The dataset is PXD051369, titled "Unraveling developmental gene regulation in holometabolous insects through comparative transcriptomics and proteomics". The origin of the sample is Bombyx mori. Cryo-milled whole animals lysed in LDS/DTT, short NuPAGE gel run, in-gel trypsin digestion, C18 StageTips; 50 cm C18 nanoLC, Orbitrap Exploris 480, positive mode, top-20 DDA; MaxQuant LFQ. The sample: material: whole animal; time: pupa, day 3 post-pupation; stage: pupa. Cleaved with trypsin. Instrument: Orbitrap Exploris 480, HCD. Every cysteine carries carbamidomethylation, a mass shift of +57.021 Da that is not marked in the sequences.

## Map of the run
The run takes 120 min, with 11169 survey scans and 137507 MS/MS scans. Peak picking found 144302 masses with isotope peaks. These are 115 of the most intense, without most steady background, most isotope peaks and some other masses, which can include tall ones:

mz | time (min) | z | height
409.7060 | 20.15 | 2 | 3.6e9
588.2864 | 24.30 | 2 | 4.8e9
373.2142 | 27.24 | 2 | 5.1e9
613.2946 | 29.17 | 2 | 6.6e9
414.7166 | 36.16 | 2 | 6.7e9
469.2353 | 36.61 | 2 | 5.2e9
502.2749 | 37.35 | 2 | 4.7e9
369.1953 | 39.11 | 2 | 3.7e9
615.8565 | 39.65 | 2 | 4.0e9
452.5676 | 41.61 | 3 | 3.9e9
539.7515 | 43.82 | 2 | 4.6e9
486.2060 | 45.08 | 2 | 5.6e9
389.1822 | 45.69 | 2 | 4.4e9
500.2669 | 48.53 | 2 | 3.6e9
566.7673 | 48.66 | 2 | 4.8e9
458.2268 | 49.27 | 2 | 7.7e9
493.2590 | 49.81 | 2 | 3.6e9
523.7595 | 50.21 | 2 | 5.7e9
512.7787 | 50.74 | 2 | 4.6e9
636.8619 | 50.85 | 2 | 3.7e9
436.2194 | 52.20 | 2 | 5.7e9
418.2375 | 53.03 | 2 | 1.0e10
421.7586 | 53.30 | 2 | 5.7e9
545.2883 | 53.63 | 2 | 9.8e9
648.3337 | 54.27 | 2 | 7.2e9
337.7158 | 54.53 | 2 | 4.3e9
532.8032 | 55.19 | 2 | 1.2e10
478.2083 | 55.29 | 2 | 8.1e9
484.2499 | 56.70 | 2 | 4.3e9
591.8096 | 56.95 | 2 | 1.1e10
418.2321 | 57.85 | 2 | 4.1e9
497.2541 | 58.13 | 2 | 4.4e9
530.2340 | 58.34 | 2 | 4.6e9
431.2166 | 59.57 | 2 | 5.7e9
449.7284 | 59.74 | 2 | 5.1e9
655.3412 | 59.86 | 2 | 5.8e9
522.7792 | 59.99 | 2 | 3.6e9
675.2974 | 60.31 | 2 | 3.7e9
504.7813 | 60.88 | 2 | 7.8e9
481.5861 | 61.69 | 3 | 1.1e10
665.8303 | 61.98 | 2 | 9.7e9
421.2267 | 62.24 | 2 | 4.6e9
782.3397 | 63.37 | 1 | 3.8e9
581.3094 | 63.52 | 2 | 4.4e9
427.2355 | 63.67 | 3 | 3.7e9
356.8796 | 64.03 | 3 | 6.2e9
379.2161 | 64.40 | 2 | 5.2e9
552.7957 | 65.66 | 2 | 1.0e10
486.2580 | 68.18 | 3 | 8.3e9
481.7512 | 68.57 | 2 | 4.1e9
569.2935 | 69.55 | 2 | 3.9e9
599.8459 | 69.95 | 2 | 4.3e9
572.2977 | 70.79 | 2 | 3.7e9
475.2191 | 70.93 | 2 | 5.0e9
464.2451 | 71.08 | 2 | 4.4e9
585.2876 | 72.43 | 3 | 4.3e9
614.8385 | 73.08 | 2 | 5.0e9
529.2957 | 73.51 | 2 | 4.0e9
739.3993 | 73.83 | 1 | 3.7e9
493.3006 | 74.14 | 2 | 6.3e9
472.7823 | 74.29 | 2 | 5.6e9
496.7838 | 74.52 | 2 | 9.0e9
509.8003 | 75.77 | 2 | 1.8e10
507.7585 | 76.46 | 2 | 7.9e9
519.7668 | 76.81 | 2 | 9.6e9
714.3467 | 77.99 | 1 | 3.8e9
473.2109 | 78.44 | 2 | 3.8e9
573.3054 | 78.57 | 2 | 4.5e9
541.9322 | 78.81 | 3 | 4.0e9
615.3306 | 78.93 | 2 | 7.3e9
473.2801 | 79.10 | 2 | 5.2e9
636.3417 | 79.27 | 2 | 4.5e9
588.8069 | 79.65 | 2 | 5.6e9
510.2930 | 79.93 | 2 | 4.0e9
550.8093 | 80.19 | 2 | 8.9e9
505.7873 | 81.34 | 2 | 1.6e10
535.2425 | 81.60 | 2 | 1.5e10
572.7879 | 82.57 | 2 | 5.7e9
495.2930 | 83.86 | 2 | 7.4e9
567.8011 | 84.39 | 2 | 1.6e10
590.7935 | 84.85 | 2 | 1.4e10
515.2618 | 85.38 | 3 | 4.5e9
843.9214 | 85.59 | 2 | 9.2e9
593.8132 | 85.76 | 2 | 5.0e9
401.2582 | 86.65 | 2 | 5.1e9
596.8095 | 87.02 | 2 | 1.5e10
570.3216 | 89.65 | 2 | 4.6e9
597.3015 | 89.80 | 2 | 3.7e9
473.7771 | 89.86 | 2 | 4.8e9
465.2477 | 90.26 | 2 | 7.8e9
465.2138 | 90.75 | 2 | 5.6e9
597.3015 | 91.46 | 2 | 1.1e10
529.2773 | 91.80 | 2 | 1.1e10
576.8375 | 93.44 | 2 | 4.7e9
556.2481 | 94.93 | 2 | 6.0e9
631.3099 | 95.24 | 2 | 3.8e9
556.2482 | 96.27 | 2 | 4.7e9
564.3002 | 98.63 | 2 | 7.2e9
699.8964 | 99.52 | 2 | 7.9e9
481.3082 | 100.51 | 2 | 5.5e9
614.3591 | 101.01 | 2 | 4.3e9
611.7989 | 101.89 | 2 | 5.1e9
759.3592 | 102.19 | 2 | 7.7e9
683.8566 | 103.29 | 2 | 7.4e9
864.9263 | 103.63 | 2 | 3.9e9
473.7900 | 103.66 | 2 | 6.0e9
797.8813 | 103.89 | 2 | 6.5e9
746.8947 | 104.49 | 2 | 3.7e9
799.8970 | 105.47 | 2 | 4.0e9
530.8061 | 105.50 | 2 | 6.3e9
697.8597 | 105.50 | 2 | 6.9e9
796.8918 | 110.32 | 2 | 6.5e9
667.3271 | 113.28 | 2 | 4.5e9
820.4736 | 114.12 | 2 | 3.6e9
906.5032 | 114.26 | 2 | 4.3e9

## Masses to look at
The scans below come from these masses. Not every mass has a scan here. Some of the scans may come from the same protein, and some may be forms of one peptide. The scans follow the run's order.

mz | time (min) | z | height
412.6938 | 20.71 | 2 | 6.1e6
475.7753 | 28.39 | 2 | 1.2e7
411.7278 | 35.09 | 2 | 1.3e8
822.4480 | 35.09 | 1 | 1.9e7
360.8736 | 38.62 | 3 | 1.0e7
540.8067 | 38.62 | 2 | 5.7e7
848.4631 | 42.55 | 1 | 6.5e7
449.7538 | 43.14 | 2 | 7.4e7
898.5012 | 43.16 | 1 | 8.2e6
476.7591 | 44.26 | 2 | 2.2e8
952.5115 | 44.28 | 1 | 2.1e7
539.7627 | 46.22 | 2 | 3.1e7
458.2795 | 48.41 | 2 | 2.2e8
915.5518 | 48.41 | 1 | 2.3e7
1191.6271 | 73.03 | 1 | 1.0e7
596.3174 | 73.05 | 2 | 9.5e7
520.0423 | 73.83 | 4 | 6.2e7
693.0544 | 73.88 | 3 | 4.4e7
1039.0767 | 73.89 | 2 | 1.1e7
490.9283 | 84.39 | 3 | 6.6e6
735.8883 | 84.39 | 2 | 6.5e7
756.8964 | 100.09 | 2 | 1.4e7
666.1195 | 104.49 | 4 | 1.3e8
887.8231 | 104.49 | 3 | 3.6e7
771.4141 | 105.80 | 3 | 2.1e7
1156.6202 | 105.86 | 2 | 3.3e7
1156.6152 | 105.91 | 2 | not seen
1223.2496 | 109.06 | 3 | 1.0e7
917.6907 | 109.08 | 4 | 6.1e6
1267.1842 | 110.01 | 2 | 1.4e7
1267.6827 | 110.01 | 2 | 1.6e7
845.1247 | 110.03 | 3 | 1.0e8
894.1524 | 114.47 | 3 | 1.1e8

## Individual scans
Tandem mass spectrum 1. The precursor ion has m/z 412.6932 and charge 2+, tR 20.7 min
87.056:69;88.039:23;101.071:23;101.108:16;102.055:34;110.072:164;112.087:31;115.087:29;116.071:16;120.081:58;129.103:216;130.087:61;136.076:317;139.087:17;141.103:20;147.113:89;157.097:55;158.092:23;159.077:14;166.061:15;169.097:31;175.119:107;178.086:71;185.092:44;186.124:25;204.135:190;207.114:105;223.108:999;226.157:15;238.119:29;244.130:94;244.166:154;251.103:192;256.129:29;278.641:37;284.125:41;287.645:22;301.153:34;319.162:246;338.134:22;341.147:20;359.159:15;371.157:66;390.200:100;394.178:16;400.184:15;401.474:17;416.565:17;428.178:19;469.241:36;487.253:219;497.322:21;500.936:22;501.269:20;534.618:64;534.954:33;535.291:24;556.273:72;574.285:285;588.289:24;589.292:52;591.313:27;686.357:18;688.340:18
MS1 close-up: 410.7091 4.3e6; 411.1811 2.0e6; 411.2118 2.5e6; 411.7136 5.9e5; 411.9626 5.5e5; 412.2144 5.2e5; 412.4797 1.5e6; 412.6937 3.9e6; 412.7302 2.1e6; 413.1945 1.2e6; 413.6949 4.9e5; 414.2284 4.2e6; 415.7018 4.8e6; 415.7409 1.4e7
Putative peptide: SYSPAN(+0.98)GK
Est. probability: 0.99
Not ruled out: nothing close
Source protein: aldehyde dehydrogenase (NAD(+)) (A0A8R1WMM3)
Assignments:
ion	m/z
y1	147.113
y2	204.135
y3	319.162
y4	390.200
y5	487.253
y5^2+	244.130
y6	574.285
y6^2+	287.645
b2	251.103
b3	338.134
y1-18	129.103
y1-17	130.087
y2-18	186.124
y3-18	301.153
y6-18	556.273
y6-18^2+	278.641
a2	223.108
internal-PA-28	141.103
internal-SP-28	157.097
internal-PA	169.097
internal-SP	185.092
internal-SPA-18	238.119
internal-SPA	256.129
internal-PAN(+0.98)	284.125
internal-PAN(+0.98)G	341.147
internal-SPAN(+0.98)	371.157
immonium K	101.108
immonium Y	136.076

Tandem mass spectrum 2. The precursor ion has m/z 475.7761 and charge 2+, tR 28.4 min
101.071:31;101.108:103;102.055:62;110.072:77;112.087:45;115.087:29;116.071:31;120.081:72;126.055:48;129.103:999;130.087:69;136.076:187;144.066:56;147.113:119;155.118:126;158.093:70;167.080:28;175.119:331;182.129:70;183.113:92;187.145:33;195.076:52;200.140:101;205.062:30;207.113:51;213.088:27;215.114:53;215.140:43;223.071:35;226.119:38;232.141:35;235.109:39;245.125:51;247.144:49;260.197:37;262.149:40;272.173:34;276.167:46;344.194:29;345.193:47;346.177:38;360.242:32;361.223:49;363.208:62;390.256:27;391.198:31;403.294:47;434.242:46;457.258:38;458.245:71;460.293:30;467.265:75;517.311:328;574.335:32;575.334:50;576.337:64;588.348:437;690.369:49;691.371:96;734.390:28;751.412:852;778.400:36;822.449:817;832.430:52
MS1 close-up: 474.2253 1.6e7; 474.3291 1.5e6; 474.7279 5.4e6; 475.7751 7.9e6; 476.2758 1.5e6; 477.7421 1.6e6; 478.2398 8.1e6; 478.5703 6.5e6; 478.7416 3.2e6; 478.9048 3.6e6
Putative peptide: KAYAGVVSR
Est. probability: 0.99
Not ruled out: nothing close
Source protein: aldehyde dehydrogenase (NAD(+)) (A0A8R1WMM3)
Assignments:
ion	m/z
y1	175.119
y2	262.149
y3	361.223
y4	460.293
y5	517.311
y6	588.348
y7	751.412
y8	822.449
b2	200.140
b3	363.208
b4	434.242
y1-17	158.093
y2-17	245.125
y3-17	344.194
y7-17	734.390
b2-18	182.129
b2-17	183.113
b3-18	345.193
b3-17	346.177
a1	101.108
p-17^2+	467.265
internal-AY-28	207.113
internal-AY	235.109
internal-YAGV	391.198
immonium R-17	112.087
immonium Y	136.076

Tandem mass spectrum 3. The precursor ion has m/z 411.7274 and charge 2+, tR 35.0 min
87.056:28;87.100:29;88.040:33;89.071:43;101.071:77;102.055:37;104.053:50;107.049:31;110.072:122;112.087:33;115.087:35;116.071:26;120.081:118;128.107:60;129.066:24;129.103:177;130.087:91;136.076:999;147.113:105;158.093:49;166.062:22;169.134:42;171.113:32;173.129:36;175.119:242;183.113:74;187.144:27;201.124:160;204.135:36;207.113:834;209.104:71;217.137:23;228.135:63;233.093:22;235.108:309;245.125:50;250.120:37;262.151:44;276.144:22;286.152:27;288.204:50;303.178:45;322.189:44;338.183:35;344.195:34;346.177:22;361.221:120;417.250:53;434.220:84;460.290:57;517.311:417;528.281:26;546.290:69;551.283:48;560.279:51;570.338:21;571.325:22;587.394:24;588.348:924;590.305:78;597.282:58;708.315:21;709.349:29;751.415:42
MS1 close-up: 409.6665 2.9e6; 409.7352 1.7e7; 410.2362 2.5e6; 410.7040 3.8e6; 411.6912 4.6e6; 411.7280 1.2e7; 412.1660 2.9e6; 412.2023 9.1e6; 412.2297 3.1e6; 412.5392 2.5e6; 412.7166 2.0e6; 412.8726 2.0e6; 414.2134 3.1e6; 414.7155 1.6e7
Relative to scan 2, the neutral mass is about 128.10 Da lighter. Recurring here: that scan's y1, y2, y3, y4, y5, y6 and y7. Shifted by that mass: that scan's b3 to 235.108 (b2 here).
Putative peptide: AYAGVVSR
Est. probability: 0.99
Not ruled out: nothing close
Source protein: aldehyde dehydrogenase (NAD(+)) (A0A8R1WMM3)
Assignments:
ion	m/z
y1	175.119
y2	262.151
y3	361.221
y4	460.290
y5	517.311
y6	588.348
y7	751.415
b2	235.108
y1-17	158.093
y2-17	245.125
y3-17	344.195
y6-18	570.338
y6-17	571.325
a2	207.113
internal-AG-28	101.071
internal-AG	129.066
internal-AGV	228.135
immonium R-17	112.087
immonium Y	136.076

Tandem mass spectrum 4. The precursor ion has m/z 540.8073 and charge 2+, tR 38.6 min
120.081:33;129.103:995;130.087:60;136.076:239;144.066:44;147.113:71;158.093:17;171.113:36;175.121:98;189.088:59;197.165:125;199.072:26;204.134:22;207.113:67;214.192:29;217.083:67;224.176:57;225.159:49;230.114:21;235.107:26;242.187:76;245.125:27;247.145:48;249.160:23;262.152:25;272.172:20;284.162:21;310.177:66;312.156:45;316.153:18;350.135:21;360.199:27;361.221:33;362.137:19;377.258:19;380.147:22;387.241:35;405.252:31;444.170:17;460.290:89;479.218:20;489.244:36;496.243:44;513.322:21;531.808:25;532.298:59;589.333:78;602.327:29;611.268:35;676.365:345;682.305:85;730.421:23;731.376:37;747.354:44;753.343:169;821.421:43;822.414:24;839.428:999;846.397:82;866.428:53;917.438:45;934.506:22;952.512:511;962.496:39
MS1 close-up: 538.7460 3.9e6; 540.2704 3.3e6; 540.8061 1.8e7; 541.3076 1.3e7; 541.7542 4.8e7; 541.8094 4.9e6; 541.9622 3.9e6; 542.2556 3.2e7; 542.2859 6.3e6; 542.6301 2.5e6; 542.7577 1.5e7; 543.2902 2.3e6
Putative peptide: KLYSEVVSR
Est. probability: 0.99
Not ruled out: nothing close
Source protein: aldehyde dehydrogenase (NAD(+)) (A0A8R1WMM3)
Assignments:
ion	m/z
y1	175.121
y2	262.152
y3	361.221
y4	460.290
y5	589.333
y6	676.365
y7	839.428
y8	952.512
b2	242.187
b3	405.252
y1-17	158.093
y2-17	245.125
y7-18	821.421
y8-18	934.506
b2-18	224.176
b2-17	225.159
b3-18	387.241
a2	214.192
a3	377.258
p-18^2+	531.808
p-17^2+	532.298
internal-SE-28	189.088
internal-SE-18	199.072
internal-SE	217.083
internal-SEV	316.153
internal-YSE-18	362.137
internal-YSE	380.147
internal-YSEV	479.218
immonium Y	136.076

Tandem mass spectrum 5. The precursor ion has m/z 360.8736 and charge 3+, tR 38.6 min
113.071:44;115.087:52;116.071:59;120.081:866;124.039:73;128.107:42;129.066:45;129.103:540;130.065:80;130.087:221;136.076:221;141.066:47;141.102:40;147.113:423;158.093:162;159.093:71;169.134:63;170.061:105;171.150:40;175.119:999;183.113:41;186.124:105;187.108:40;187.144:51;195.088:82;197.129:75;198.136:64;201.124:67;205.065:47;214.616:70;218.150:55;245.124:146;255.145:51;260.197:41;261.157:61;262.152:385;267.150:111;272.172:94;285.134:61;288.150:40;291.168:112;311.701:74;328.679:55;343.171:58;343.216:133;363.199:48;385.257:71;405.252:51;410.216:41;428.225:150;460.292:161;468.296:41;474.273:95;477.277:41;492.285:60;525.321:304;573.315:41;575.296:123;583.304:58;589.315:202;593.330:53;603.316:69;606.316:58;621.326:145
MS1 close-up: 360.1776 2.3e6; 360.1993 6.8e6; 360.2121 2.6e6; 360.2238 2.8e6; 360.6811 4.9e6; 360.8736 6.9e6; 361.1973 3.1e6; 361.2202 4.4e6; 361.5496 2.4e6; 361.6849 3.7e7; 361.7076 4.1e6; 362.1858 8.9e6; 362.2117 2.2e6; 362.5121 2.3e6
Same neutral mass as scan 4, at another charge and at about the same time. Recurring here: that scan's b3, y1, y2 and y4.
Putative peptide: KLYSEVVSR
Est. probability: 0.99
Not ruled out: nothing close
Source protein: aldehyde dehydrogenase (NAD(+)) (A0A8R1WMM3)
Assignments:
ion	m/z
y1	175.119
y2	262.152
y4	460.292
b3	405.252
b4	492.285
b5	621.326
y1-17	158.093
y2-17	245.124
b4-18	474.273
b5-18	603.316
a5	593.330
immonium Y	136.076

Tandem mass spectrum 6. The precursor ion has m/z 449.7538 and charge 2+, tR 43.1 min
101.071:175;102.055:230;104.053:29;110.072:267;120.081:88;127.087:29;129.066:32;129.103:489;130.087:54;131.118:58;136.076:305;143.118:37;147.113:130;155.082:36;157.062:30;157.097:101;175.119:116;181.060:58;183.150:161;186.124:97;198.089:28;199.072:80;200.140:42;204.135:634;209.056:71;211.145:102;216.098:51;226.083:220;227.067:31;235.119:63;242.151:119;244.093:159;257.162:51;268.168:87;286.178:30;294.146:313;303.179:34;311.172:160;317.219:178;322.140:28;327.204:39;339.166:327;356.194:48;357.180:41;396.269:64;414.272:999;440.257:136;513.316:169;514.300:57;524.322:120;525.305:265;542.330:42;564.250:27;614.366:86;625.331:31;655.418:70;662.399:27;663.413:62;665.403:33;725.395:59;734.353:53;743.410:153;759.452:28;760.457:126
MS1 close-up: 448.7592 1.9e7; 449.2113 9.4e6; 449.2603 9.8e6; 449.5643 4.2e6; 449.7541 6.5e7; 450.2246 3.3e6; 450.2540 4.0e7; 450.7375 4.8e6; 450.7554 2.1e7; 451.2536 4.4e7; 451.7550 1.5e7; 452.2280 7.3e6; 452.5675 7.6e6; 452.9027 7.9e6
Putative peptide: ENLQPLGK
Est. probability: 0.99
Not ruled out: nothing close
Source protein: aldehyde dehydrogenase (NAD(+)) (A0A8R1WMM3)
Assignments:
ion	m/z
y1	147.113
y2	204.135
y3	317.219
y4	414.272
y5	542.330
y6	655.418
b2	244.093
b3	357.180
y1-18	129.103
y1-17	130.087
y2-18	186.124
y5-17	525.305
b2-18	226.083
b2-17	227.067
b3-18	339.166
a1	102.055
a2	216.098
internal-PL-28	183.150
internal-PL	211.145
internal-LQ	242.151
internal-PLG	268.168
internal-NLQ	356.194
immonium Q	101.071

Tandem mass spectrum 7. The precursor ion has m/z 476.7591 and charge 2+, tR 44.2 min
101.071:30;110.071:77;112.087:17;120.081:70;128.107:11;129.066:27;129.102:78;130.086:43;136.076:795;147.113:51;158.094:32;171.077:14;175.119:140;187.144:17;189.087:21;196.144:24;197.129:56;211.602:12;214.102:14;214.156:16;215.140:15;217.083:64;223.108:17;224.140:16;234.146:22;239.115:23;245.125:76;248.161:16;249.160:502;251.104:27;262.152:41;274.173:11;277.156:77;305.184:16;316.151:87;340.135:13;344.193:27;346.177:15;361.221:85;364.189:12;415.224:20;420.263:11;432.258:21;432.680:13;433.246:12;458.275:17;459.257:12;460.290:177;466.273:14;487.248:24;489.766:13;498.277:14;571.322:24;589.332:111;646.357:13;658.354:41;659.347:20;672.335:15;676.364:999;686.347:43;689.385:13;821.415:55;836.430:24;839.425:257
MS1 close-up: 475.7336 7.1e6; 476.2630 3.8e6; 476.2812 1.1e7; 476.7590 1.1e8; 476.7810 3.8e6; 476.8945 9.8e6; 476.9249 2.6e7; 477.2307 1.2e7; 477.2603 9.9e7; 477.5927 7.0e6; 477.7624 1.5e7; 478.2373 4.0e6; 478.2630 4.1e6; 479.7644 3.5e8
Against scan 5, this peptide measures about 128.10 Da lighter. Shared peaks include that scan's y1, y2 and y4. Moved by the same mass: that scan's b3 to 277.156 (b2 here), b4 to 364.189 (b3 here).
Putative peptide: LYSEVVSR
Est. probability: 0.99
Not ruled out: nothing close
Source protein: aldehyde dehydrogenase (NAD(+)) (A0A8R1WMM3)
Assignments:
ion	m/z
y1	175.119
y2	262.152
y3	361.221
y4	460.290
y5	589.332
y6	676.364
y7	839.425
b2	277.156
b3	364.189
y1-17	158.094
y2-17	245.125
y3-17	344.193
y5-18	571.322
y6-18	658.354
y7-18	821.415
b3-18	346.177
a2	249.160
internal-SE-28	189.087
internal-SE	217.083
internal-YS-28	223.108
internal-YS	251.104
internal-SEV	316.151
internal-SEVV	415.224
immonium R-17	112.087
immonium Y	136.076

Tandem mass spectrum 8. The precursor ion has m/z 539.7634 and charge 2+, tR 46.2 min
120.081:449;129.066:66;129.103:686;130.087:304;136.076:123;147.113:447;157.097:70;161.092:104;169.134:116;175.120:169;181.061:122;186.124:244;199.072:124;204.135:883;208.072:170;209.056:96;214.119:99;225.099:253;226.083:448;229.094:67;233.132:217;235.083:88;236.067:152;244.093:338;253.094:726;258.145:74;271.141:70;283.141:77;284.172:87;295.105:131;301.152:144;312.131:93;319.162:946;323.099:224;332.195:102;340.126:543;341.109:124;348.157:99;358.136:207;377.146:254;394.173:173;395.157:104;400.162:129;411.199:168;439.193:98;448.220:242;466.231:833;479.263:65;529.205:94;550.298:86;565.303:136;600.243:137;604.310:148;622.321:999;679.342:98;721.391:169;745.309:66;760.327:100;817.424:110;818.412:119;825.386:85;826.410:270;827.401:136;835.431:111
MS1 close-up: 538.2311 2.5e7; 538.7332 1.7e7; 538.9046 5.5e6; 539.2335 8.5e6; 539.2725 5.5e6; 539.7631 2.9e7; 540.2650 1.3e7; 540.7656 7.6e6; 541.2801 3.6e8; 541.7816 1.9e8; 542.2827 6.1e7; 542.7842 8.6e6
Putative peptide: ENNVGVFN(+0.98)GK
Est. probability: 0.99
Not ruled out: nothing close
Source protein: aldehyde dehydrogenase (NAD(+)) (A0A8R1WMM3)
Assignments:
ion	m/z
y1	147.113
y2	204.135
y3	319.162
y4	466.231
y5	565.303
y6	622.321
y7	721.391
y8	835.431
b2	244.093
b3	358.136
y1-18	129.103
y1-17	130.087
y2-18	186.124
y3-18	301.152
y4-18	448.220
y8-17	818.412
b2-18	226.083
b3-18	340.126
b3-17	341.109
b4-18	439.193
internal-VG	157.097
internal-NV	214.119
internal-NN	229.094
internal-NVG	271.141
immonium F	120.081

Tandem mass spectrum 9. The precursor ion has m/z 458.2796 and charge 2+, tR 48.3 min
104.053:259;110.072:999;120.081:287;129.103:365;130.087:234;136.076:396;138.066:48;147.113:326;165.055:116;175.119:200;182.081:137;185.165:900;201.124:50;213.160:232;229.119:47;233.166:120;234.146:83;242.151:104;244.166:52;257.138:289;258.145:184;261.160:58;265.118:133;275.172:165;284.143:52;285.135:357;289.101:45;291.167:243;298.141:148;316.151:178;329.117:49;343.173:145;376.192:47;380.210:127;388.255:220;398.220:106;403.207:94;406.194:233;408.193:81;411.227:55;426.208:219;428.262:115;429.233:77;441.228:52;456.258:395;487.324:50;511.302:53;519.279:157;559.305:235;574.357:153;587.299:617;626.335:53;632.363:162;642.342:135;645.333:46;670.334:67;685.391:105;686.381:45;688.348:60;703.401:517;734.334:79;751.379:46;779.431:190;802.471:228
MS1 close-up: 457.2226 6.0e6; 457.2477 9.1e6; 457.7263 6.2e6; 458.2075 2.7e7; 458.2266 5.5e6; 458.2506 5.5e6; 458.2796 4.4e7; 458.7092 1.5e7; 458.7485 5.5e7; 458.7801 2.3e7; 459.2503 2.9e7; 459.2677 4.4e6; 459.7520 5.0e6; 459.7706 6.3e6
Putative peptide: IVESVLQK
Est. probability: 0.99
Not ruled out: nothing close
Source protein: aldehyde dehydrogenase (NAD(+)) (A0A8R1WMM3)
Assignments:
ion	m/z
y1	147.113
y2	275.172
y3	388.255
y4	487.324
y4^2+	244.166
y5	574.357
y6	703.401
y7	802.471
b2	213.160
b4	429.233
y1-18	129.103
y1-17	130.087
y2-17	258.145
y6-18	685.391
b4-18	411.227
a2	185.165
internal-VES-18	298.141
internal-VES	316.151

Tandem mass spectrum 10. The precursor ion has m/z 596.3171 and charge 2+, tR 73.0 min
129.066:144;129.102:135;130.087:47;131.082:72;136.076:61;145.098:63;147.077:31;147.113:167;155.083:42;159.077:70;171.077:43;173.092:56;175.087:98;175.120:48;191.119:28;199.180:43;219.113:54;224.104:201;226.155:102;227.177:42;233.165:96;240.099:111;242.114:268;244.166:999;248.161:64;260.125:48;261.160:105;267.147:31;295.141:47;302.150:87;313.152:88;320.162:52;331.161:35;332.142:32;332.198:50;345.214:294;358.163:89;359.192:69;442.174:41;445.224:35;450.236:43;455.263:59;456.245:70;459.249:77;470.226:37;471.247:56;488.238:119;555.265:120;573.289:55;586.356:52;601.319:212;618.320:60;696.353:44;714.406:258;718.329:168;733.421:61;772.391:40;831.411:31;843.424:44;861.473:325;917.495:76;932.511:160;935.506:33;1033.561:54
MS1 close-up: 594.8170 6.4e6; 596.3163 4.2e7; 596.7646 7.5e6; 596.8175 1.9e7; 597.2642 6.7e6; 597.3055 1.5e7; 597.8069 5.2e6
Putative peptide: ASTAFLIEDPK
Est. probability: 0.99
Not ruled out: nothing close
Source protein: aldehyde dehydrogenase (NAD(+)) (A0A8R1WMM3)
Assignments:
ion	m/z
y1	147.113
y2	244.166
y3	359.192
y4	488.238
y5	601.319
y6	714.406
y7	861.473
y8	932.511
y9	1033.561
b2	159.077
b3	260.125
b4	331.161
y1-18	129.102
y1-17	130.087
y2-18	226.155
y4-18	470.226
b3-18	242.114
b4-18	313.152
a2	131.082
internal-TA-28	145.098
internal-TA-18	155.083
internal-TA	173.092
internal-AF-28	191.119
internal-LI-28	199.180
internal-AF	219.113
internal-LI	227.177
internal-FL-28	233.165
internal-FL	261.160
internal-TAF-18	302.150
internal-TAF	320.162
internal-AFL	332.198
internal-IED	358.163
internal-LIED	471.247

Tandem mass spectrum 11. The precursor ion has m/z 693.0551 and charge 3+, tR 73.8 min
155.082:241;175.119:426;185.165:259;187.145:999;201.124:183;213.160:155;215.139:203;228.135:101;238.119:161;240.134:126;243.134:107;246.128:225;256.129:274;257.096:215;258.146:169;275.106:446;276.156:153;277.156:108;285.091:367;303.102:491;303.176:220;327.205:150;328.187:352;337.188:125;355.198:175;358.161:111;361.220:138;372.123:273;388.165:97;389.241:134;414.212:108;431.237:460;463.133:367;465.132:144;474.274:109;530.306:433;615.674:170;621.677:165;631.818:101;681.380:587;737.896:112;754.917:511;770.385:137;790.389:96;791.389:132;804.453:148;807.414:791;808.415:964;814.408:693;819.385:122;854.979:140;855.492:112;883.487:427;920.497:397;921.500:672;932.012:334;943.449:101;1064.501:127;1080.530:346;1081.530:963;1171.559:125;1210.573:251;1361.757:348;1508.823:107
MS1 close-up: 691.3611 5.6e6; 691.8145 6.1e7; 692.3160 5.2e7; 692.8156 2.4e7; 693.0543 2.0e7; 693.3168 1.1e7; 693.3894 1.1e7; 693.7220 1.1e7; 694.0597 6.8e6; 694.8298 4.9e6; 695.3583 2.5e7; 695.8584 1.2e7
Putative peptide: TLPGTVFPSERPGHVLIEK
Est. probability: 0.90
Not ruled out: nothing close
Source protein: aldehyde dehydrogenase (NAD(+)) (A0A8R1WMM3)
Assignments:
ion	m/z
y2	276.156
y3	389.241
y12	1361.757
y12^2+	681.380
y13	1508.823
y13^2+	754.917
y14^2+	804.453
y15^2+	854.979
y16^2+	883.487
y17^2+	932.012
y17^3+	621.677
b2	215.139
y2-18	258.146
y6-17^2+	361.220
a2	187.145
internal-PGT-18	238.119
internal-PGT	256.129
internal-PGTV	355.198

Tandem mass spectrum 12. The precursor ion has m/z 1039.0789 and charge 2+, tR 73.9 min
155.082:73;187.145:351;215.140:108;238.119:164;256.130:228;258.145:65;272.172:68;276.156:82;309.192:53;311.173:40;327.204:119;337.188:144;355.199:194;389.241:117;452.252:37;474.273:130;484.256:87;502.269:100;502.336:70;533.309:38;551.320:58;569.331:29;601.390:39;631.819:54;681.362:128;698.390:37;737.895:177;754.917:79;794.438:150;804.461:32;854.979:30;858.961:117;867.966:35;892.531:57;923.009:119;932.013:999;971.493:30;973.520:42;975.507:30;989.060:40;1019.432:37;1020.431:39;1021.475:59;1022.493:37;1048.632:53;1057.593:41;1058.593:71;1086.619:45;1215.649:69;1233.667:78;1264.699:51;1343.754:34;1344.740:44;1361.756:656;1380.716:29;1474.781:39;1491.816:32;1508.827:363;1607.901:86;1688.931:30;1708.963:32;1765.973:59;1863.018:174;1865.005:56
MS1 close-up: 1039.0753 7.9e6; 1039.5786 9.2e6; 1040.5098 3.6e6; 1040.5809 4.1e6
Same neutral mass as scan 11, at another charge and at about the same time. Recurring here: that scan's y2, y3, y12, y13, y13^2+, y14^2+, y15^2+ and y17^2+.
Putative peptide: TLPGTVFPSERPGHVLIEK
Est. probability: 0.99
Not ruled out: nothing close
Source protein: aldehyde dehydrogenase (NAD(+)) (A0A8R1WMM3)
Assignments:
ion	m/z
y2	276.156
y3	389.241
y5	601.390
y8	892.531
y9	1048.632
y11	1264.699
y12	1361.756
y13	1508.827
y13^2+	754.917
y14	1607.901
y14^2+	804.461
y15	1708.963
y15^2+	854.979
y16	1765.973
y17	1863.018
y17^2+	932.013
b2	215.140
b6	569.331
b16	1688.931
y2-18	258.145
y12-18	1343.754
y12-17	1344.740
y13-17	1491.816
y17-18^2+	923.009
b5-18	452.252
b6-18	551.320
b7-18	698.390
a2	187.145
internal-PG	155.082
internal-PGT-18	238.119
internal-PGT	256.130
internal-PGTV	355.199
internal-PGTVF	502.269

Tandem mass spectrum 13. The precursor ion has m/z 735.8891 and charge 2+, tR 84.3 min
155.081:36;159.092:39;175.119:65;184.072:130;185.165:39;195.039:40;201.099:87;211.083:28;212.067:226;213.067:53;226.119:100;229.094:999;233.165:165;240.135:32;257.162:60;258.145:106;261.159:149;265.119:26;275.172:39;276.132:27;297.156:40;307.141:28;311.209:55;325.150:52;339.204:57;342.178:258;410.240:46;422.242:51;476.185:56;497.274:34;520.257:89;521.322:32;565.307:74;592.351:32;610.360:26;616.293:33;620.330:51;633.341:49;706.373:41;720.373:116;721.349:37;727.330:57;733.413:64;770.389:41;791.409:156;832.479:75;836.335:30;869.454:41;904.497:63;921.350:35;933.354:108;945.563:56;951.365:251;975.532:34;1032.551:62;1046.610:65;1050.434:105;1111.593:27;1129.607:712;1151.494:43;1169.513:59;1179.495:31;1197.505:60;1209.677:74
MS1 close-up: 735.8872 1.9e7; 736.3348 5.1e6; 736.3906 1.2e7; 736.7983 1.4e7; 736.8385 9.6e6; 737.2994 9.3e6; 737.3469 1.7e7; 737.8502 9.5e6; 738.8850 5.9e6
Putative peptide: NNIPGAIASLCVGGK
Est. probability: 0.99
Not ruled out: nothing close
Source protein: aldehyde dehydrogenase (NAD(+)) (A0A8R1WMM3)
Assignments:
ion	m/z
y3	261.159
y5	520.257
y6	633.341
y7	720.373
y8	791.409
y9	904.497
y10	975.532
y11	1032.551
y12	1129.607
y12^2+	565.307
b2	229.094
b3	342.178
y12-18	1111.593
b2-18	211.083
b2-17	212.067
b3-17	325.150
a2	201.099
internal-PG	155.081
internal-PGA	226.119
internal-IPGA	339.204
internal-PGAIA	410.240
internal-PGAIAS	497.274

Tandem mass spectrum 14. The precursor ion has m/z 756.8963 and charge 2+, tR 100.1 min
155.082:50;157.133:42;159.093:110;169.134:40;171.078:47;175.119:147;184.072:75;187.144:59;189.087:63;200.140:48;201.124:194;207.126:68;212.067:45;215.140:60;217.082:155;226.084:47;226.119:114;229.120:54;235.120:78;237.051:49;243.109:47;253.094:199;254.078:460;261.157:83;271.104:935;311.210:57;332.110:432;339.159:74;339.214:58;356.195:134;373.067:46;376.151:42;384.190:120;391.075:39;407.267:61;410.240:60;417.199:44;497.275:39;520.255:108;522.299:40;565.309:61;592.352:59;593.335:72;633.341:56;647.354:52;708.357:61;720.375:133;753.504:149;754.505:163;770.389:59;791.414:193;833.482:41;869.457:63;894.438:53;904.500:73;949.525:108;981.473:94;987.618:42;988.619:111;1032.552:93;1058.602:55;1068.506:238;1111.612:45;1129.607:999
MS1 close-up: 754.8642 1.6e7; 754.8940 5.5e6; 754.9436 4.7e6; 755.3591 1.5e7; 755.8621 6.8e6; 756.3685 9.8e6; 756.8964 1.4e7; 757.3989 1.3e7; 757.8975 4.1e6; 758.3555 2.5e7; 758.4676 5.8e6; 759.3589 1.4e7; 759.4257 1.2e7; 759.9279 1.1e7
Against scan 13, the neutral mass is about 42.01 Da heavier. Shared peaks include scan 13's y5, y6, y7, y8, y9, y11, y12 and y12^2+. Moved by the same mass: that scan's b2 to 271.104, b3 to 384.190.
Putative peptide: (+42.01)-NNIPGAIASLCVGGK
Est. probability: 0.75
Not ruled out: nothing close
Source protein: aldehyde dehydrogenase (NAD(+)) (A0A8R1WMM3), if the peptide is right
Assignments:
ion	m/z
y3	261.157
y5	520.255
y6	633.341
y7	720.375
y8	791.414
y9	904.500
y11	1032.552
y12	1129.607
y12^2+	565.309
b2	271.104
b3	384.190
y12-18	1111.612
b2-18	253.094
b2-17	254.078
a2	243.109
a3	356.195
internal-PG	155.082
internal-SL	201.124
internal-PGA	226.119
internal-PGAIA	410.240
internal-PGAIAS	497.275

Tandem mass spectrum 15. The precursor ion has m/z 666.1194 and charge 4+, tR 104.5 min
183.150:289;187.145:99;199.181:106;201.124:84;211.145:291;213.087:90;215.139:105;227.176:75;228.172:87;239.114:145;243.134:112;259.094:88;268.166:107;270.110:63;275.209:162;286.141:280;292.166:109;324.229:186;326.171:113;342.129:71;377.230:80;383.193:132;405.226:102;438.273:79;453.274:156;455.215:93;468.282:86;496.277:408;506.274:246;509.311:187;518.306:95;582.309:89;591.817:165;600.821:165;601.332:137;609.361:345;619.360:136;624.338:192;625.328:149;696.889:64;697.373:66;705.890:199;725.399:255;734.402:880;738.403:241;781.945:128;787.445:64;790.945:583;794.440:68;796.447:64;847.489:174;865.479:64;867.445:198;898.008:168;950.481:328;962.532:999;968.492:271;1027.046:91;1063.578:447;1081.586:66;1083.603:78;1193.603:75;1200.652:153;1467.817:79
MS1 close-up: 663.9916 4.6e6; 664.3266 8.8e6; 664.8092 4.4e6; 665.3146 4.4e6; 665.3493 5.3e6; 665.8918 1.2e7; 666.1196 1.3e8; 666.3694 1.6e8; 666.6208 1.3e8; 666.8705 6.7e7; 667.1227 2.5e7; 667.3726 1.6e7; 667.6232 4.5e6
Putative peptide: IGDPLLEETLIGPLHTPAAVDAYKK
Est. probability: 0.99
Not ruled out: nothing close
Source protein: aldehyde dehydrogenase (NAD(+)) (A0A8R1WMM3)
Assignments:
ion	m/z
y2	275.209
y3	438.273
y4	509.311
y5	624.338
y7	794.440
y8	865.479
y9	962.532
y10	1063.578
y11	1200.652
y11^2+	600.821
y13^2+	705.890
y14	1467.817
y14^2+	734.402
y15^2+	790.945
y16^2+	847.489
y17^2+	898.008
y19^2+	1027.046
y20^2+	1083.603
b3	286.141
b4	383.193
b5	496.277
b6	609.361
b7	738.403
b8	867.445
b9	968.492
b10	1081.586
y11-18^2+	591.817
y13-18^2+	696.889
y13-17^2+	697.373
y14-18^2+	725.399
y15-18^2+	781.945
b9-18	950.481
a5	468.282
internal-PL-28	183.150
internal-TL-28	187.145
internal-LL-28	199.181
internal-PL	211.145
internal-DP	213.087
internal-TL	215.139
internal-LL	227.176
internal-HT	239.114
internal-LE	243.134
internal-EE	259.094
internal-IGP	268.166
internal-GDP	270.110
internal-YK	292.166
internal-PLL	324.229
internal-DPL	326.171
internal-GPLH	405.226
internal-PLLE	453.274

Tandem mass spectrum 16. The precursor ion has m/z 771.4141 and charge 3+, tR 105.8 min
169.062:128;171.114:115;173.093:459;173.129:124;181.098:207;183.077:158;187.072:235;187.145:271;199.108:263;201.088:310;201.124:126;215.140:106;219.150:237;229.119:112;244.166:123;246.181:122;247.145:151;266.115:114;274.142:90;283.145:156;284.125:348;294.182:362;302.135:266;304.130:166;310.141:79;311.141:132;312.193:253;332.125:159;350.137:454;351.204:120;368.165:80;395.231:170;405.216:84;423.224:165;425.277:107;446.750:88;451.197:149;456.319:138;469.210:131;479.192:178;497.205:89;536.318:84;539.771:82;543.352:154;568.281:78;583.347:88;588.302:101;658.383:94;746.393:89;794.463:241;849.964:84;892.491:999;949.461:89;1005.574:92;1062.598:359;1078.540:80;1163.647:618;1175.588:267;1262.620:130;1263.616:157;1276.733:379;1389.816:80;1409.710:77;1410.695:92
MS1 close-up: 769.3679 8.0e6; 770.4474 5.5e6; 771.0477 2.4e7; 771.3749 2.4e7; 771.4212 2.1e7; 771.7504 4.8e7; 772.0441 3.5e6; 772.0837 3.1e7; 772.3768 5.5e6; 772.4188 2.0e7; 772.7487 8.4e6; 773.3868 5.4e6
Putative peptide: EGYFVEPTIITGLPHDSPIVK
Est. probability: 0.99
Not ruled out: nothing close
Source protein: aldehyde dehydrogenase (NAD(+)) (A0A8R1WMM3)
Assignments:
ion	m/z
y2	246.181
y4	456.319
y5	543.352
y6	658.383
y8	892.491
y8^2+	446.750
y9	1005.574
y10	1062.598
y11	1163.647
y12	1276.733
y13	1389.816
y15^2+	794.463
b2	187.072
b3	350.137
b4	497.205
b2-18	169.062
b3-18	332.125
b4-18	479.192
a4	469.210
internal-PTI-18	294.182
internal-PTI	312.193
internal-GYF	368.165
internal-PTII	425.277
internal-PTIITG	583.347

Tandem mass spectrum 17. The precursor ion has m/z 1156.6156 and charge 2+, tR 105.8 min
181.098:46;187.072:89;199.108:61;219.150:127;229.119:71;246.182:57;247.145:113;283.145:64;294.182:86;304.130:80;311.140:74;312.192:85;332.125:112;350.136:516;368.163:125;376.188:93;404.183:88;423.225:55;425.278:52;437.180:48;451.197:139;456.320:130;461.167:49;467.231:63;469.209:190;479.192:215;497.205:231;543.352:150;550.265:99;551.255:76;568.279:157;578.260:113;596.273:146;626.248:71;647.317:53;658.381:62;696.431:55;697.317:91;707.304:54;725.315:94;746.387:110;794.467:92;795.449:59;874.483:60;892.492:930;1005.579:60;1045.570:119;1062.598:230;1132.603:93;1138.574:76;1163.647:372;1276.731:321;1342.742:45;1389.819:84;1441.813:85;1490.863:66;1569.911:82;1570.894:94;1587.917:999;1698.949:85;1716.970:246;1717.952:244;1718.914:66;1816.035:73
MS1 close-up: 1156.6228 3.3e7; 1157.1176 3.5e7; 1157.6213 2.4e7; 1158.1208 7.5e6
The same neutral mass as scan 16, in a different charge state and at about the same time. Shared peaks include scan 16's y6, y8, y9, y10, y11, y12, y13 and y15^2+.
Putative peptide: EGYFVEPTIITGLPHDSPIVK
Est. probability: 0.99
Not ruled out: nothing close
Source protein: aldehyde dehydrogenase (NAD(+)) (A0A8R1WMM3)
Assignments:
ion	m/z
y2	246.182
y4	456.320
y5	543.352
y6	658.381
y8	892.492
y9	1005.579
y10	1062.598
y11	1163.647
y12	1276.731
y13	1389.819
y14	1490.863
y15	1587.917
y15^2+	794.467
y16	1716.970
y17	1816.035
b2	187.072
b3	350.136
b4	497.205
b5	596.273
b6	725.315
y8-18	874.483
y10-17	1045.570
y15-18	1569.911
y15-17	1570.894
y16-18	1698.949
b3-18	332.125
b4-18	479.192
b5-18	578.260
b6-18	707.304
a4	469.209
a5	568.279
a6	697.317
internal-PT-18	181.098
internal-PT	199.108
internal-FV-28	219.150
internal-VE	229.119
internal-FV	247.145
internal-YF-28	283.145
internal-PTI-18	294.182
internal-YF	311.140
internal-PTI	312.192
internal-GYF	368.163
internal-FVE	376.188
internal-PTII	425.278
internal-PHDS	437.180
internal-GYFV	467.231
internal-PHDSPI	647.317

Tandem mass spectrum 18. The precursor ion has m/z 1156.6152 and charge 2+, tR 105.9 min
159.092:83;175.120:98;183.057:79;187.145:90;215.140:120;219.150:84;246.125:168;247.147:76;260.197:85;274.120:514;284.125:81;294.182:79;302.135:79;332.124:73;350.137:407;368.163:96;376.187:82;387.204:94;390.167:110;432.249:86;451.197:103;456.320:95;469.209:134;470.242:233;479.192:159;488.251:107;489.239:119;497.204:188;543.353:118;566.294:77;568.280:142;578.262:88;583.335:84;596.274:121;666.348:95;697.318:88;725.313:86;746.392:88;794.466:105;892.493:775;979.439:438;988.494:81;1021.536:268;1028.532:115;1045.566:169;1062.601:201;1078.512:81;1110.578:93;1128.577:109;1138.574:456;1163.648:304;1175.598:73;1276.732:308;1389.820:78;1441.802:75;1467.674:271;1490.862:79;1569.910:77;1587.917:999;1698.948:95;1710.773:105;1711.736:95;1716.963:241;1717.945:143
Same precursor as scan 17 and at about the same time. Recurring here: scan 17's y10, y11, y12, y13, y14, y15, y15^2+ and y16.
Putative peptide: EGYFVEPTIITGLPHDSPIVK
Est. probability: 0.99
Not ruled out: nothing close
Source protein: aldehyde dehydrogenase (NAD(+)) (A0A8R1WMM3)
Assignments:
ion	m/z
y4	456.320
y5	543.353
y8	892.493
y10	1062.601
y11	1163.648
y12	1276.732
y13	1389.820
y14	1490.862
y15	1587.917
y15^2+	794.466
y16	1716.963
b3	350.137
b4	497.204
b5	596.274
b6	725.313
y10-17	1045.566
y15-18	1569.910
y16-18	1698.948
b3-18	332.124
b4-18	479.192
b5-18	578.262
a4	469.209
a5	568.280
a6	697.318
internal-TI-28	187.145
internal-TI	215.140
internal-FV-28	219.150
internal-FV	247.147
internal-GYF	368.163
internal-FVE	376.187

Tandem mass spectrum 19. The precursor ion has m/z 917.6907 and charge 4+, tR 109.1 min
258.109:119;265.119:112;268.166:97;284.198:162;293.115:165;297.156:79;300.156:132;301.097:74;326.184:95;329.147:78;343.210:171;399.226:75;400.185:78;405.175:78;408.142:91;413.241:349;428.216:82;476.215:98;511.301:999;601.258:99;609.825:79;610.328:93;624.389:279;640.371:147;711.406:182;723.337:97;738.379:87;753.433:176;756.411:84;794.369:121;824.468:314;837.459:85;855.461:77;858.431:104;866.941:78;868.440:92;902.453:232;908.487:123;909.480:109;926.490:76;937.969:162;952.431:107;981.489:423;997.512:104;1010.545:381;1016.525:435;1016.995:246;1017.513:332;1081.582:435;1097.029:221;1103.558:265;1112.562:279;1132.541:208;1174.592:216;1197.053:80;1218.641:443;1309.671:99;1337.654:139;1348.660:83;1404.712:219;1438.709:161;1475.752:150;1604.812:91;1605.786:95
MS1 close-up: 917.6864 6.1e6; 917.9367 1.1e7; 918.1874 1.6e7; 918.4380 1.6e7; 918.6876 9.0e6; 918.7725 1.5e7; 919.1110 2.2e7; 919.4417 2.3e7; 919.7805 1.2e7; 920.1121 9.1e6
Putative peptide: VIAEVQAGSAADYEACASAAQEAWHAWAELPAPAR
Est. probability: 0.99
Not ruled out: nothing close
Source protein: aldehyde dehydrogenase (NAD(+)) (A0A8R1WMM3)
Assignments:
ion	m/z
y3	343.210
y5	511.301
y6	624.389
y7	753.433
y8	824.468
y9	1010.545
y10	1081.582
y11	1218.641
y11^2+	609.825
y12	1404.712
y13	1475.752
y13^2+	738.379
y14	1604.812
y15^2+	866.941
y16^2+	902.453
y17^2+	937.969
y18^2+	981.489
y19^2+	1016.995
y20^2+	1097.029
y21^2+	1132.541
y22^2+	1197.053
b3	284.198
b4	413.241
b6	640.371
b7	711.406
b9	855.461
b10	926.490
b12	1112.562
y3-17	326.184
y15-17^2+	858.431
b9-18	837.459
b10-18	908.487
b10-17	909.480
internal-QE	258.109
internal-YE-28	265.119
internal-YE	293.115
internal-AEV	300.156
internal-AQE	329.147
internal-AAQE	400.185
internal-DYE	408.142
internal-AEVQ	428.216
y11^2+ 13C	610.328

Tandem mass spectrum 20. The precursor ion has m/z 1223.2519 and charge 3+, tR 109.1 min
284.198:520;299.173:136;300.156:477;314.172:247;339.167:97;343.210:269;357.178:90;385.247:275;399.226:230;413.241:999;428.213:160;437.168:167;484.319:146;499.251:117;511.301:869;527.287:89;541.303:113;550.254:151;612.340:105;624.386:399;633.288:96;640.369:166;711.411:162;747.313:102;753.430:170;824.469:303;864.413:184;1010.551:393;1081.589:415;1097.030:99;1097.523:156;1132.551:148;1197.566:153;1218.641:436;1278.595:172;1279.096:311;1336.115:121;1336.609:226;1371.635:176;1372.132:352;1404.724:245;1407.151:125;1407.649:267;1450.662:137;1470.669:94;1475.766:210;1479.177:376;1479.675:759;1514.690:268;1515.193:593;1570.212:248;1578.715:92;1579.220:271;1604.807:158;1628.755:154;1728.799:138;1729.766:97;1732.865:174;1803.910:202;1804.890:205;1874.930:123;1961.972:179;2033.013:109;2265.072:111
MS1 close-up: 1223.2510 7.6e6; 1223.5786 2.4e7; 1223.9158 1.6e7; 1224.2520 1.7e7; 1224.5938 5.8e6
Same neutral mass as scan 19, in a different charge state and at about the same time. Shared peaks include scan 19's y9, y10, y11, y12, y13, y14, y20^2+ and y21^2+.
Putative peptide: VIAEVQAGSAADYEACASAAQEAWHAWAELPAPAR
Est. probability: 0.99
Not ruled out: nothing close
Source protein: aldehyde dehydrogenase (NAD(+)) (A0A8R1WMM3)
Assignments:
ion	m/z
y3	343.210
y5	511.301
y6	624.386
y7	753.430
y8	824.469
y9	1010.551
y10	1081.589
y10^2+	541.303
y11	1218.641
y12	1404.724
y13	1475.766
y14	1604.807
y15	1732.865
y16	1803.910
y17	1874.930
y18	1961.972
y19	2033.013
y20^2+	1097.030
y21^2+	1132.551
y23^2+	1278.595
y24^2+	1336.115
y25^2+	1371.635
y26^2+	1407.151
y27^2+	1450.662
y28^2+	1479.177
y29^2+	1514.690
y30^2+	1578.715
b3	284.198
b4	413.241
b6	640.369
b7	711.411
b30^2+	1579.220
y28-17^2+	1470.669
b30-18^2+	1570.212
a4	385.247
internal-VQA	299.173
internal-AEV	300.156
internal-IAE	314.172
internal-EVQ-18	339.167
internal-EVQ	357.178
internal-AEVQ	428.213
y20^2+ 13C	1097.523
y23^2+ 13C	1279.096
y24^2+ 13C	1336.609
y25^2+ 13C	1372.132
y26^2+ 13C	1407.649
y28^2+ 13C	1479.675
y29^2+ 13C	1515.193

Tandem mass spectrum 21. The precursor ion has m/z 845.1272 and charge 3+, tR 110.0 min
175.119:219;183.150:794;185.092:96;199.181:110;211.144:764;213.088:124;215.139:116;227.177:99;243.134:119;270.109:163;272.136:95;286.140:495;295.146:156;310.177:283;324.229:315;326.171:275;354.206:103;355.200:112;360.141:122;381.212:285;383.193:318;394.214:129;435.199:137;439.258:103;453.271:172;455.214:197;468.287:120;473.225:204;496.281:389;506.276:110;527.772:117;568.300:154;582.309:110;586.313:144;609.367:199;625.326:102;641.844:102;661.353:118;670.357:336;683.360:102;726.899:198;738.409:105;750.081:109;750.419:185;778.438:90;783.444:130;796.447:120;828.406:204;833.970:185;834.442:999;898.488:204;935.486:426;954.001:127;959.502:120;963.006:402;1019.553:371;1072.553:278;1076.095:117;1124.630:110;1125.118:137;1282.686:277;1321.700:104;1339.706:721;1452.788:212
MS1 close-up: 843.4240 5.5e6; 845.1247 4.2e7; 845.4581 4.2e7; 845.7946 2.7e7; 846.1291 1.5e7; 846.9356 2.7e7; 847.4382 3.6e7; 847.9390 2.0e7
Against scan 15, the neutral mass is about 128.09 Da lighter. Recurring here: scan 15's b3, b4, b5, b6 and b7. Shifted by that mass: scan 15's y3 to 310.177 (y2 here), y4 to 381.212 (y3 here), y9 to 834.442 (y8 here), y10 to 935.486 (y9 here), y11 to 1072.553 (y10 here).
Putative peptide: IGDPLLEETLIGPLHTPAAVDAYK
Est. probability: 0.99
Not ruled out: nothing close
Source protein: aldehyde dehydrogenase (NAD(+)) (A0A8R1WMM3)
Assignments:
ion	m/z
y2	310.177
y3	381.212
y8	834.442
y9	935.486
y10	1072.553
y12	1282.686
y12^2+	641.844
y13	1339.706
y13^2+	670.357
y14	1452.788
y14^2+	726.899
y15^2+	783.444
y16^2+	833.970
y17^2+	898.488
y18^2+	963.006
y20^2+	1076.095
y21^2+	1124.630
y21^3+	750.081
b3	286.140
b4	383.193
b5	496.281
b6	609.367
b7	738.409
b20^2+	1019.553
y10-18^2+	527.772
y13-18	1321.700
y13-18^2+	661.353
y18-18^2+	954.001
a4	355.200
a5	468.287
internal-PL-28	183.150
internal-DP-28	185.092
internal-LL-28	199.181
internal-PL	211.144
internal-DP	213.088
internal-TL	215.139
internal-LL	227.177
internal-LE	243.134
internal-GDP	270.109
internal-PLL	324.229
internal-DPL	326.171
internal-EET	360.141
internal-DPLL	439.258
internal-PLLE	453.271
internal-LEET	473.225
internal-PLLEET	683.360
y21^3+ 13C	750.419

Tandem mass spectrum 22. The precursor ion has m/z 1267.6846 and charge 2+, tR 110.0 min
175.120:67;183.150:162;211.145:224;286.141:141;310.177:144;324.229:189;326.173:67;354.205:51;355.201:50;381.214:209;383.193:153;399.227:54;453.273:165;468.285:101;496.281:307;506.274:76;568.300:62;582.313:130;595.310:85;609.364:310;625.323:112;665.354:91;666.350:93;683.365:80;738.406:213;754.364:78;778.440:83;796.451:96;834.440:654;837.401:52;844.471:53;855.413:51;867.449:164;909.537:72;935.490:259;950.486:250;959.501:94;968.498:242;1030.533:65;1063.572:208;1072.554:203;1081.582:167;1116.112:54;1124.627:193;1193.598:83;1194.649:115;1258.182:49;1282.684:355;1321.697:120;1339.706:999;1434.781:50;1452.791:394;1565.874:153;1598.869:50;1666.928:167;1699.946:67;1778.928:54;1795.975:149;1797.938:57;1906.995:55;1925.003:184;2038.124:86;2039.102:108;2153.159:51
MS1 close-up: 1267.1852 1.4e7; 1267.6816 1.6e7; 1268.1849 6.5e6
Putative peptide: IGDPLLEETLIGPLHTPAAVDAYK isolated at M+1
Est. probability: 0.99
Not ruled out: nothing close
Source protein: aldehyde dehydrogenase (NAD(+)) (A0A8R1WMM3)
Assignments:
ion	m/z
y2	310.177
y3	381.214
y5	595.310
y6	666.350
y8	834.440
y9	935.490
y10	1072.554
y12	1282.684
y13	1339.706
y14	1452.791
y15	1565.874
y16	1666.928
y17	1795.975
y18	1925.003
y21^2+	1124.627
b3	286.141
b4	383.193
b5	496.281
b6	609.364
b7	738.406
b8	867.449
b9	968.498
b10	1081.582
b15	1598.869
b16	1699.946
b20	2038.124
b21	2153.159
y13-18	1321.697
y14-18	1434.781
y17-17	1778.928
y18-18	1906.995
y21-17^2+	1116.112
b9-18	950.486
b10-18	1063.572
a4	355.201
a5	468.285
p-18^2+	1258.182
internal-PL-28	183.150
internal-PL	211.145
internal-PLL	324.229
internal-DPL	326.173
internal-PLLE	453.273
internal-PLLEE	582.313
internal-PLLEET	683.365

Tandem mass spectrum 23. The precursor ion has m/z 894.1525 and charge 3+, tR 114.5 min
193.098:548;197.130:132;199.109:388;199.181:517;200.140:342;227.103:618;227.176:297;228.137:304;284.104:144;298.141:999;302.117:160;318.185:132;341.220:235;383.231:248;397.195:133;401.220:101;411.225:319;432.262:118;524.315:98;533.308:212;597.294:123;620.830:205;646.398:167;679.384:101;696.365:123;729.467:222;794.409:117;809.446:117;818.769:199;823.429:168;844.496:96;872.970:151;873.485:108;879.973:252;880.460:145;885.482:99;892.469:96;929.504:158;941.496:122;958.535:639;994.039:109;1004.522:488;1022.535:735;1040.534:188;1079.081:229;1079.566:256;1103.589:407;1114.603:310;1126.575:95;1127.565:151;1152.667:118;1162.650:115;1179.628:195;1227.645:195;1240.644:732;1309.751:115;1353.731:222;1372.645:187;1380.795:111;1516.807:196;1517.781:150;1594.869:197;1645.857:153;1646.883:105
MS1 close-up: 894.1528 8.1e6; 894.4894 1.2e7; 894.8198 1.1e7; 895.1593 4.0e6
Putative peptide: ILPEAIGEVIEYIHVCDLALGLSR
Est. probability: 0.99
Not ruled out: nothing close
Source protein: aldehyde dehydrogenase (NAD(+)) (A0A8R1WMM3)
Assignments:
ion	m/z
y4	432.262
y7	729.467
y8	844.496
y9	1004.522
y10	1103.589
y11	1240.644
y11^2+	620.830
y12	1353.731
y13	1516.807
y14	1645.857
y14^2+	823.429
y15^2+	879.973
y16^2+	929.504
y17^2+	994.039
y18^2+	1022.535
y19^2+	1079.081
y20^2+	1114.603
y22^2+	1227.645
y22^3+	818.769
b2	227.176
b5	524.315
a2	199.181
internal-PEA	298.141
internal-LPEA	411.225
internal-PEAIGE	597.294

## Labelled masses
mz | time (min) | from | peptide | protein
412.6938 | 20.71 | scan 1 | SYSPAN(+0.98)GK | aldehyde dehydrogenase (NAD(+)) (A0A8R1WMM3)
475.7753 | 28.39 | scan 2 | KAYAGVVSR | aldehyde dehydrogenase (NAD(+)) (A0A8R1WMM3)
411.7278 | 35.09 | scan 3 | AYAGVVSR | aldehyde dehydrogenase (NAD(+)) (A0A8R1WMM3)
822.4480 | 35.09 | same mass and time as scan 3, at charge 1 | AYAGVVSR | aldehyde dehydrogenase (NAD(+)) (A0A8R1WMM3)
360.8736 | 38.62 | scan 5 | KLYSEVVSR | aldehyde dehydrogenase (NAD(+)) (A0A8R1WMM3)
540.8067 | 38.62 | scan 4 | KLYSEVVSR | aldehyde dehydrogenase (NAD(+)) (A0A8R1WMM3)
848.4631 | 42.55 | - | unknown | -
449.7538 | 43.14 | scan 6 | ENLQPLGK | aldehyde dehydrogenase (NAD(+)) (A0A8R1WMM3)
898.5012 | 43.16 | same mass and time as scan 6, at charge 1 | ENLQPLGK | aldehyde dehydrogenase (NAD(+)) (A0A8R1WMM3)
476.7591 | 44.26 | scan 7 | LYSEVVSR | aldehyde dehydrogenase (NAD(+)) (A0A8R1WMM3)
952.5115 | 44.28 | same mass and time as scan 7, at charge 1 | LYSEVVSR | aldehyde dehydrogenase (NAD(+)) (A0A8R1WMM3)
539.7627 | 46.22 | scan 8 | ENNVGVFN(+0.98)GK | aldehyde dehydrogenase (NAD(+)) (A0A8R1WMM3)
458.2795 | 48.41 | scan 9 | IVESVLQK | aldehyde dehydrogenase (NAD(+)) (A0A8R1WMM3)
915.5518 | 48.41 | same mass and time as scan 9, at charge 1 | IVESVLQK | aldehyde dehydrogenase (NAD(+)) (A0A8R1WMM3)
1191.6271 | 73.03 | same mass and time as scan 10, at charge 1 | ASTAFLIEDPK | aldehyde dehydrogenase (NAD(+)) (A0A8R1WMM3)
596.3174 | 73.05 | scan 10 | ASTAFLIEDPK | aldehyde dehydrogenase (NAD(+)) (A0A8R1WMM3)
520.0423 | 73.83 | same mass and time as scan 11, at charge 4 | TLPGTVFPSERPGHVLIEK | aldehyde dehydrogenase (NAD(+)) (A0A8R1WMM3)
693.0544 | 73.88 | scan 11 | TLPGTVFPSERPGHVLIEK | aldehyde dehydrogenase (NAD(+)) (A0A8R1WMM3)
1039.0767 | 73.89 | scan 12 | TLPGTVFPSERPGHVLIEK | aldehyde dehydrogenase (NAD(+)) (A0A8R1WMM3)
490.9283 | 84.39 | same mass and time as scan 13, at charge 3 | NNIPGAIASLCVGGK | aldehyde dehydrogenase (NAD(+)) (A0A8R1WMM3)
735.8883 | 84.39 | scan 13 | NNIPGAIASLCVGGK | aldehyde dehydrogenase (NAD(+)) (A0A8R1WMM3)
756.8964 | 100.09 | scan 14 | (+42.01)-NNIPGAIASLCVGGK (uncertain) | aldehyde dehydrogenase (NAD(+)) (A0A8R1WMM3), if the peptide is right
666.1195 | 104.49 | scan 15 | IGDPLLEETLIGPLHTPAAVDAYKK | aldehyde dehydrogenase (NAD(+)) (A0A8R1WMM3)
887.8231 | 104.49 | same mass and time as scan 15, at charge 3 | IGDPLLEETLIGPLHTPAAVDAYKK | aldehyde dehydrogenase (NAD(+)) (A0A8R1WMM3)
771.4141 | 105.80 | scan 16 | EGYFVEPTIITGLPHDSPIVK | aldehyde dehydrogenase (NAD(+)) (A0A8R1WMM3)
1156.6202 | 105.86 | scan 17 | EGYFVEPTIITGLPHDSPIVK | aldehyde dehydrogenase (NAD(+)) (A0A8R1WMM3)
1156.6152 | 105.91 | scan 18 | EGYFVEPTIITGLPHDSPIVK | aldehyde dehydrogenase (NAD(+)) (A0A8R1WMM3)
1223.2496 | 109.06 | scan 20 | VIAEVQAGSAADYEACASAAQEAWHAWAELPAPAR | aldehyde dehydrogenase (NAD(+)) (A0A8R1WMM3)
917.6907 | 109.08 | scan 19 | VIAEVQAGSAADYEACASAAQEAWHAWAELPAPAR | aldehyde dehydrogenase (NAD(+)) (A0A8R1WMM3)
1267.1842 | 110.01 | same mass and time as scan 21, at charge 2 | IGDPLLEETLIGPLHTPAAVDAYK | aldehyde dehydrogenase (NAD(+)) (A0A8R1WMM3)
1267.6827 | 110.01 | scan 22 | IGDPLLEETLIGPLHTPAAVDAYK isolated at M+1 | aldehyde dehydrogenase (NAD(+)) (A0A8R1WMM3)
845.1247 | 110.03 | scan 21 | IGDPLLEETLIGPLHTPAAVDAYK | aldehyde dehydrogenase (NAD(+)) (A0A8R1WMM3)
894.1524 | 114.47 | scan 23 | ILPEAIGEVIEYIHVCDLALGLSR | aldehyde dehydrogenase (NAD(+)) (A0A8R1WMM3)

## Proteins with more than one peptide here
- Scans 1, 2, 3, 4, 5, 6, 7, 8, 9, 10, 11, 12, 13, 15, 16, 17, 18, 19, 20, 21, 22 and 23: 16 peptides of aldehyde dehydrogenase (NAD(+)) (A0A8R1WMM3). These scans cover residues 22-32, 43-52, 62-104, 117-124, 133-175, 227-249, 335-343, 346-379 and 401-421 of its 537 residues. Scan 14 may belong here too.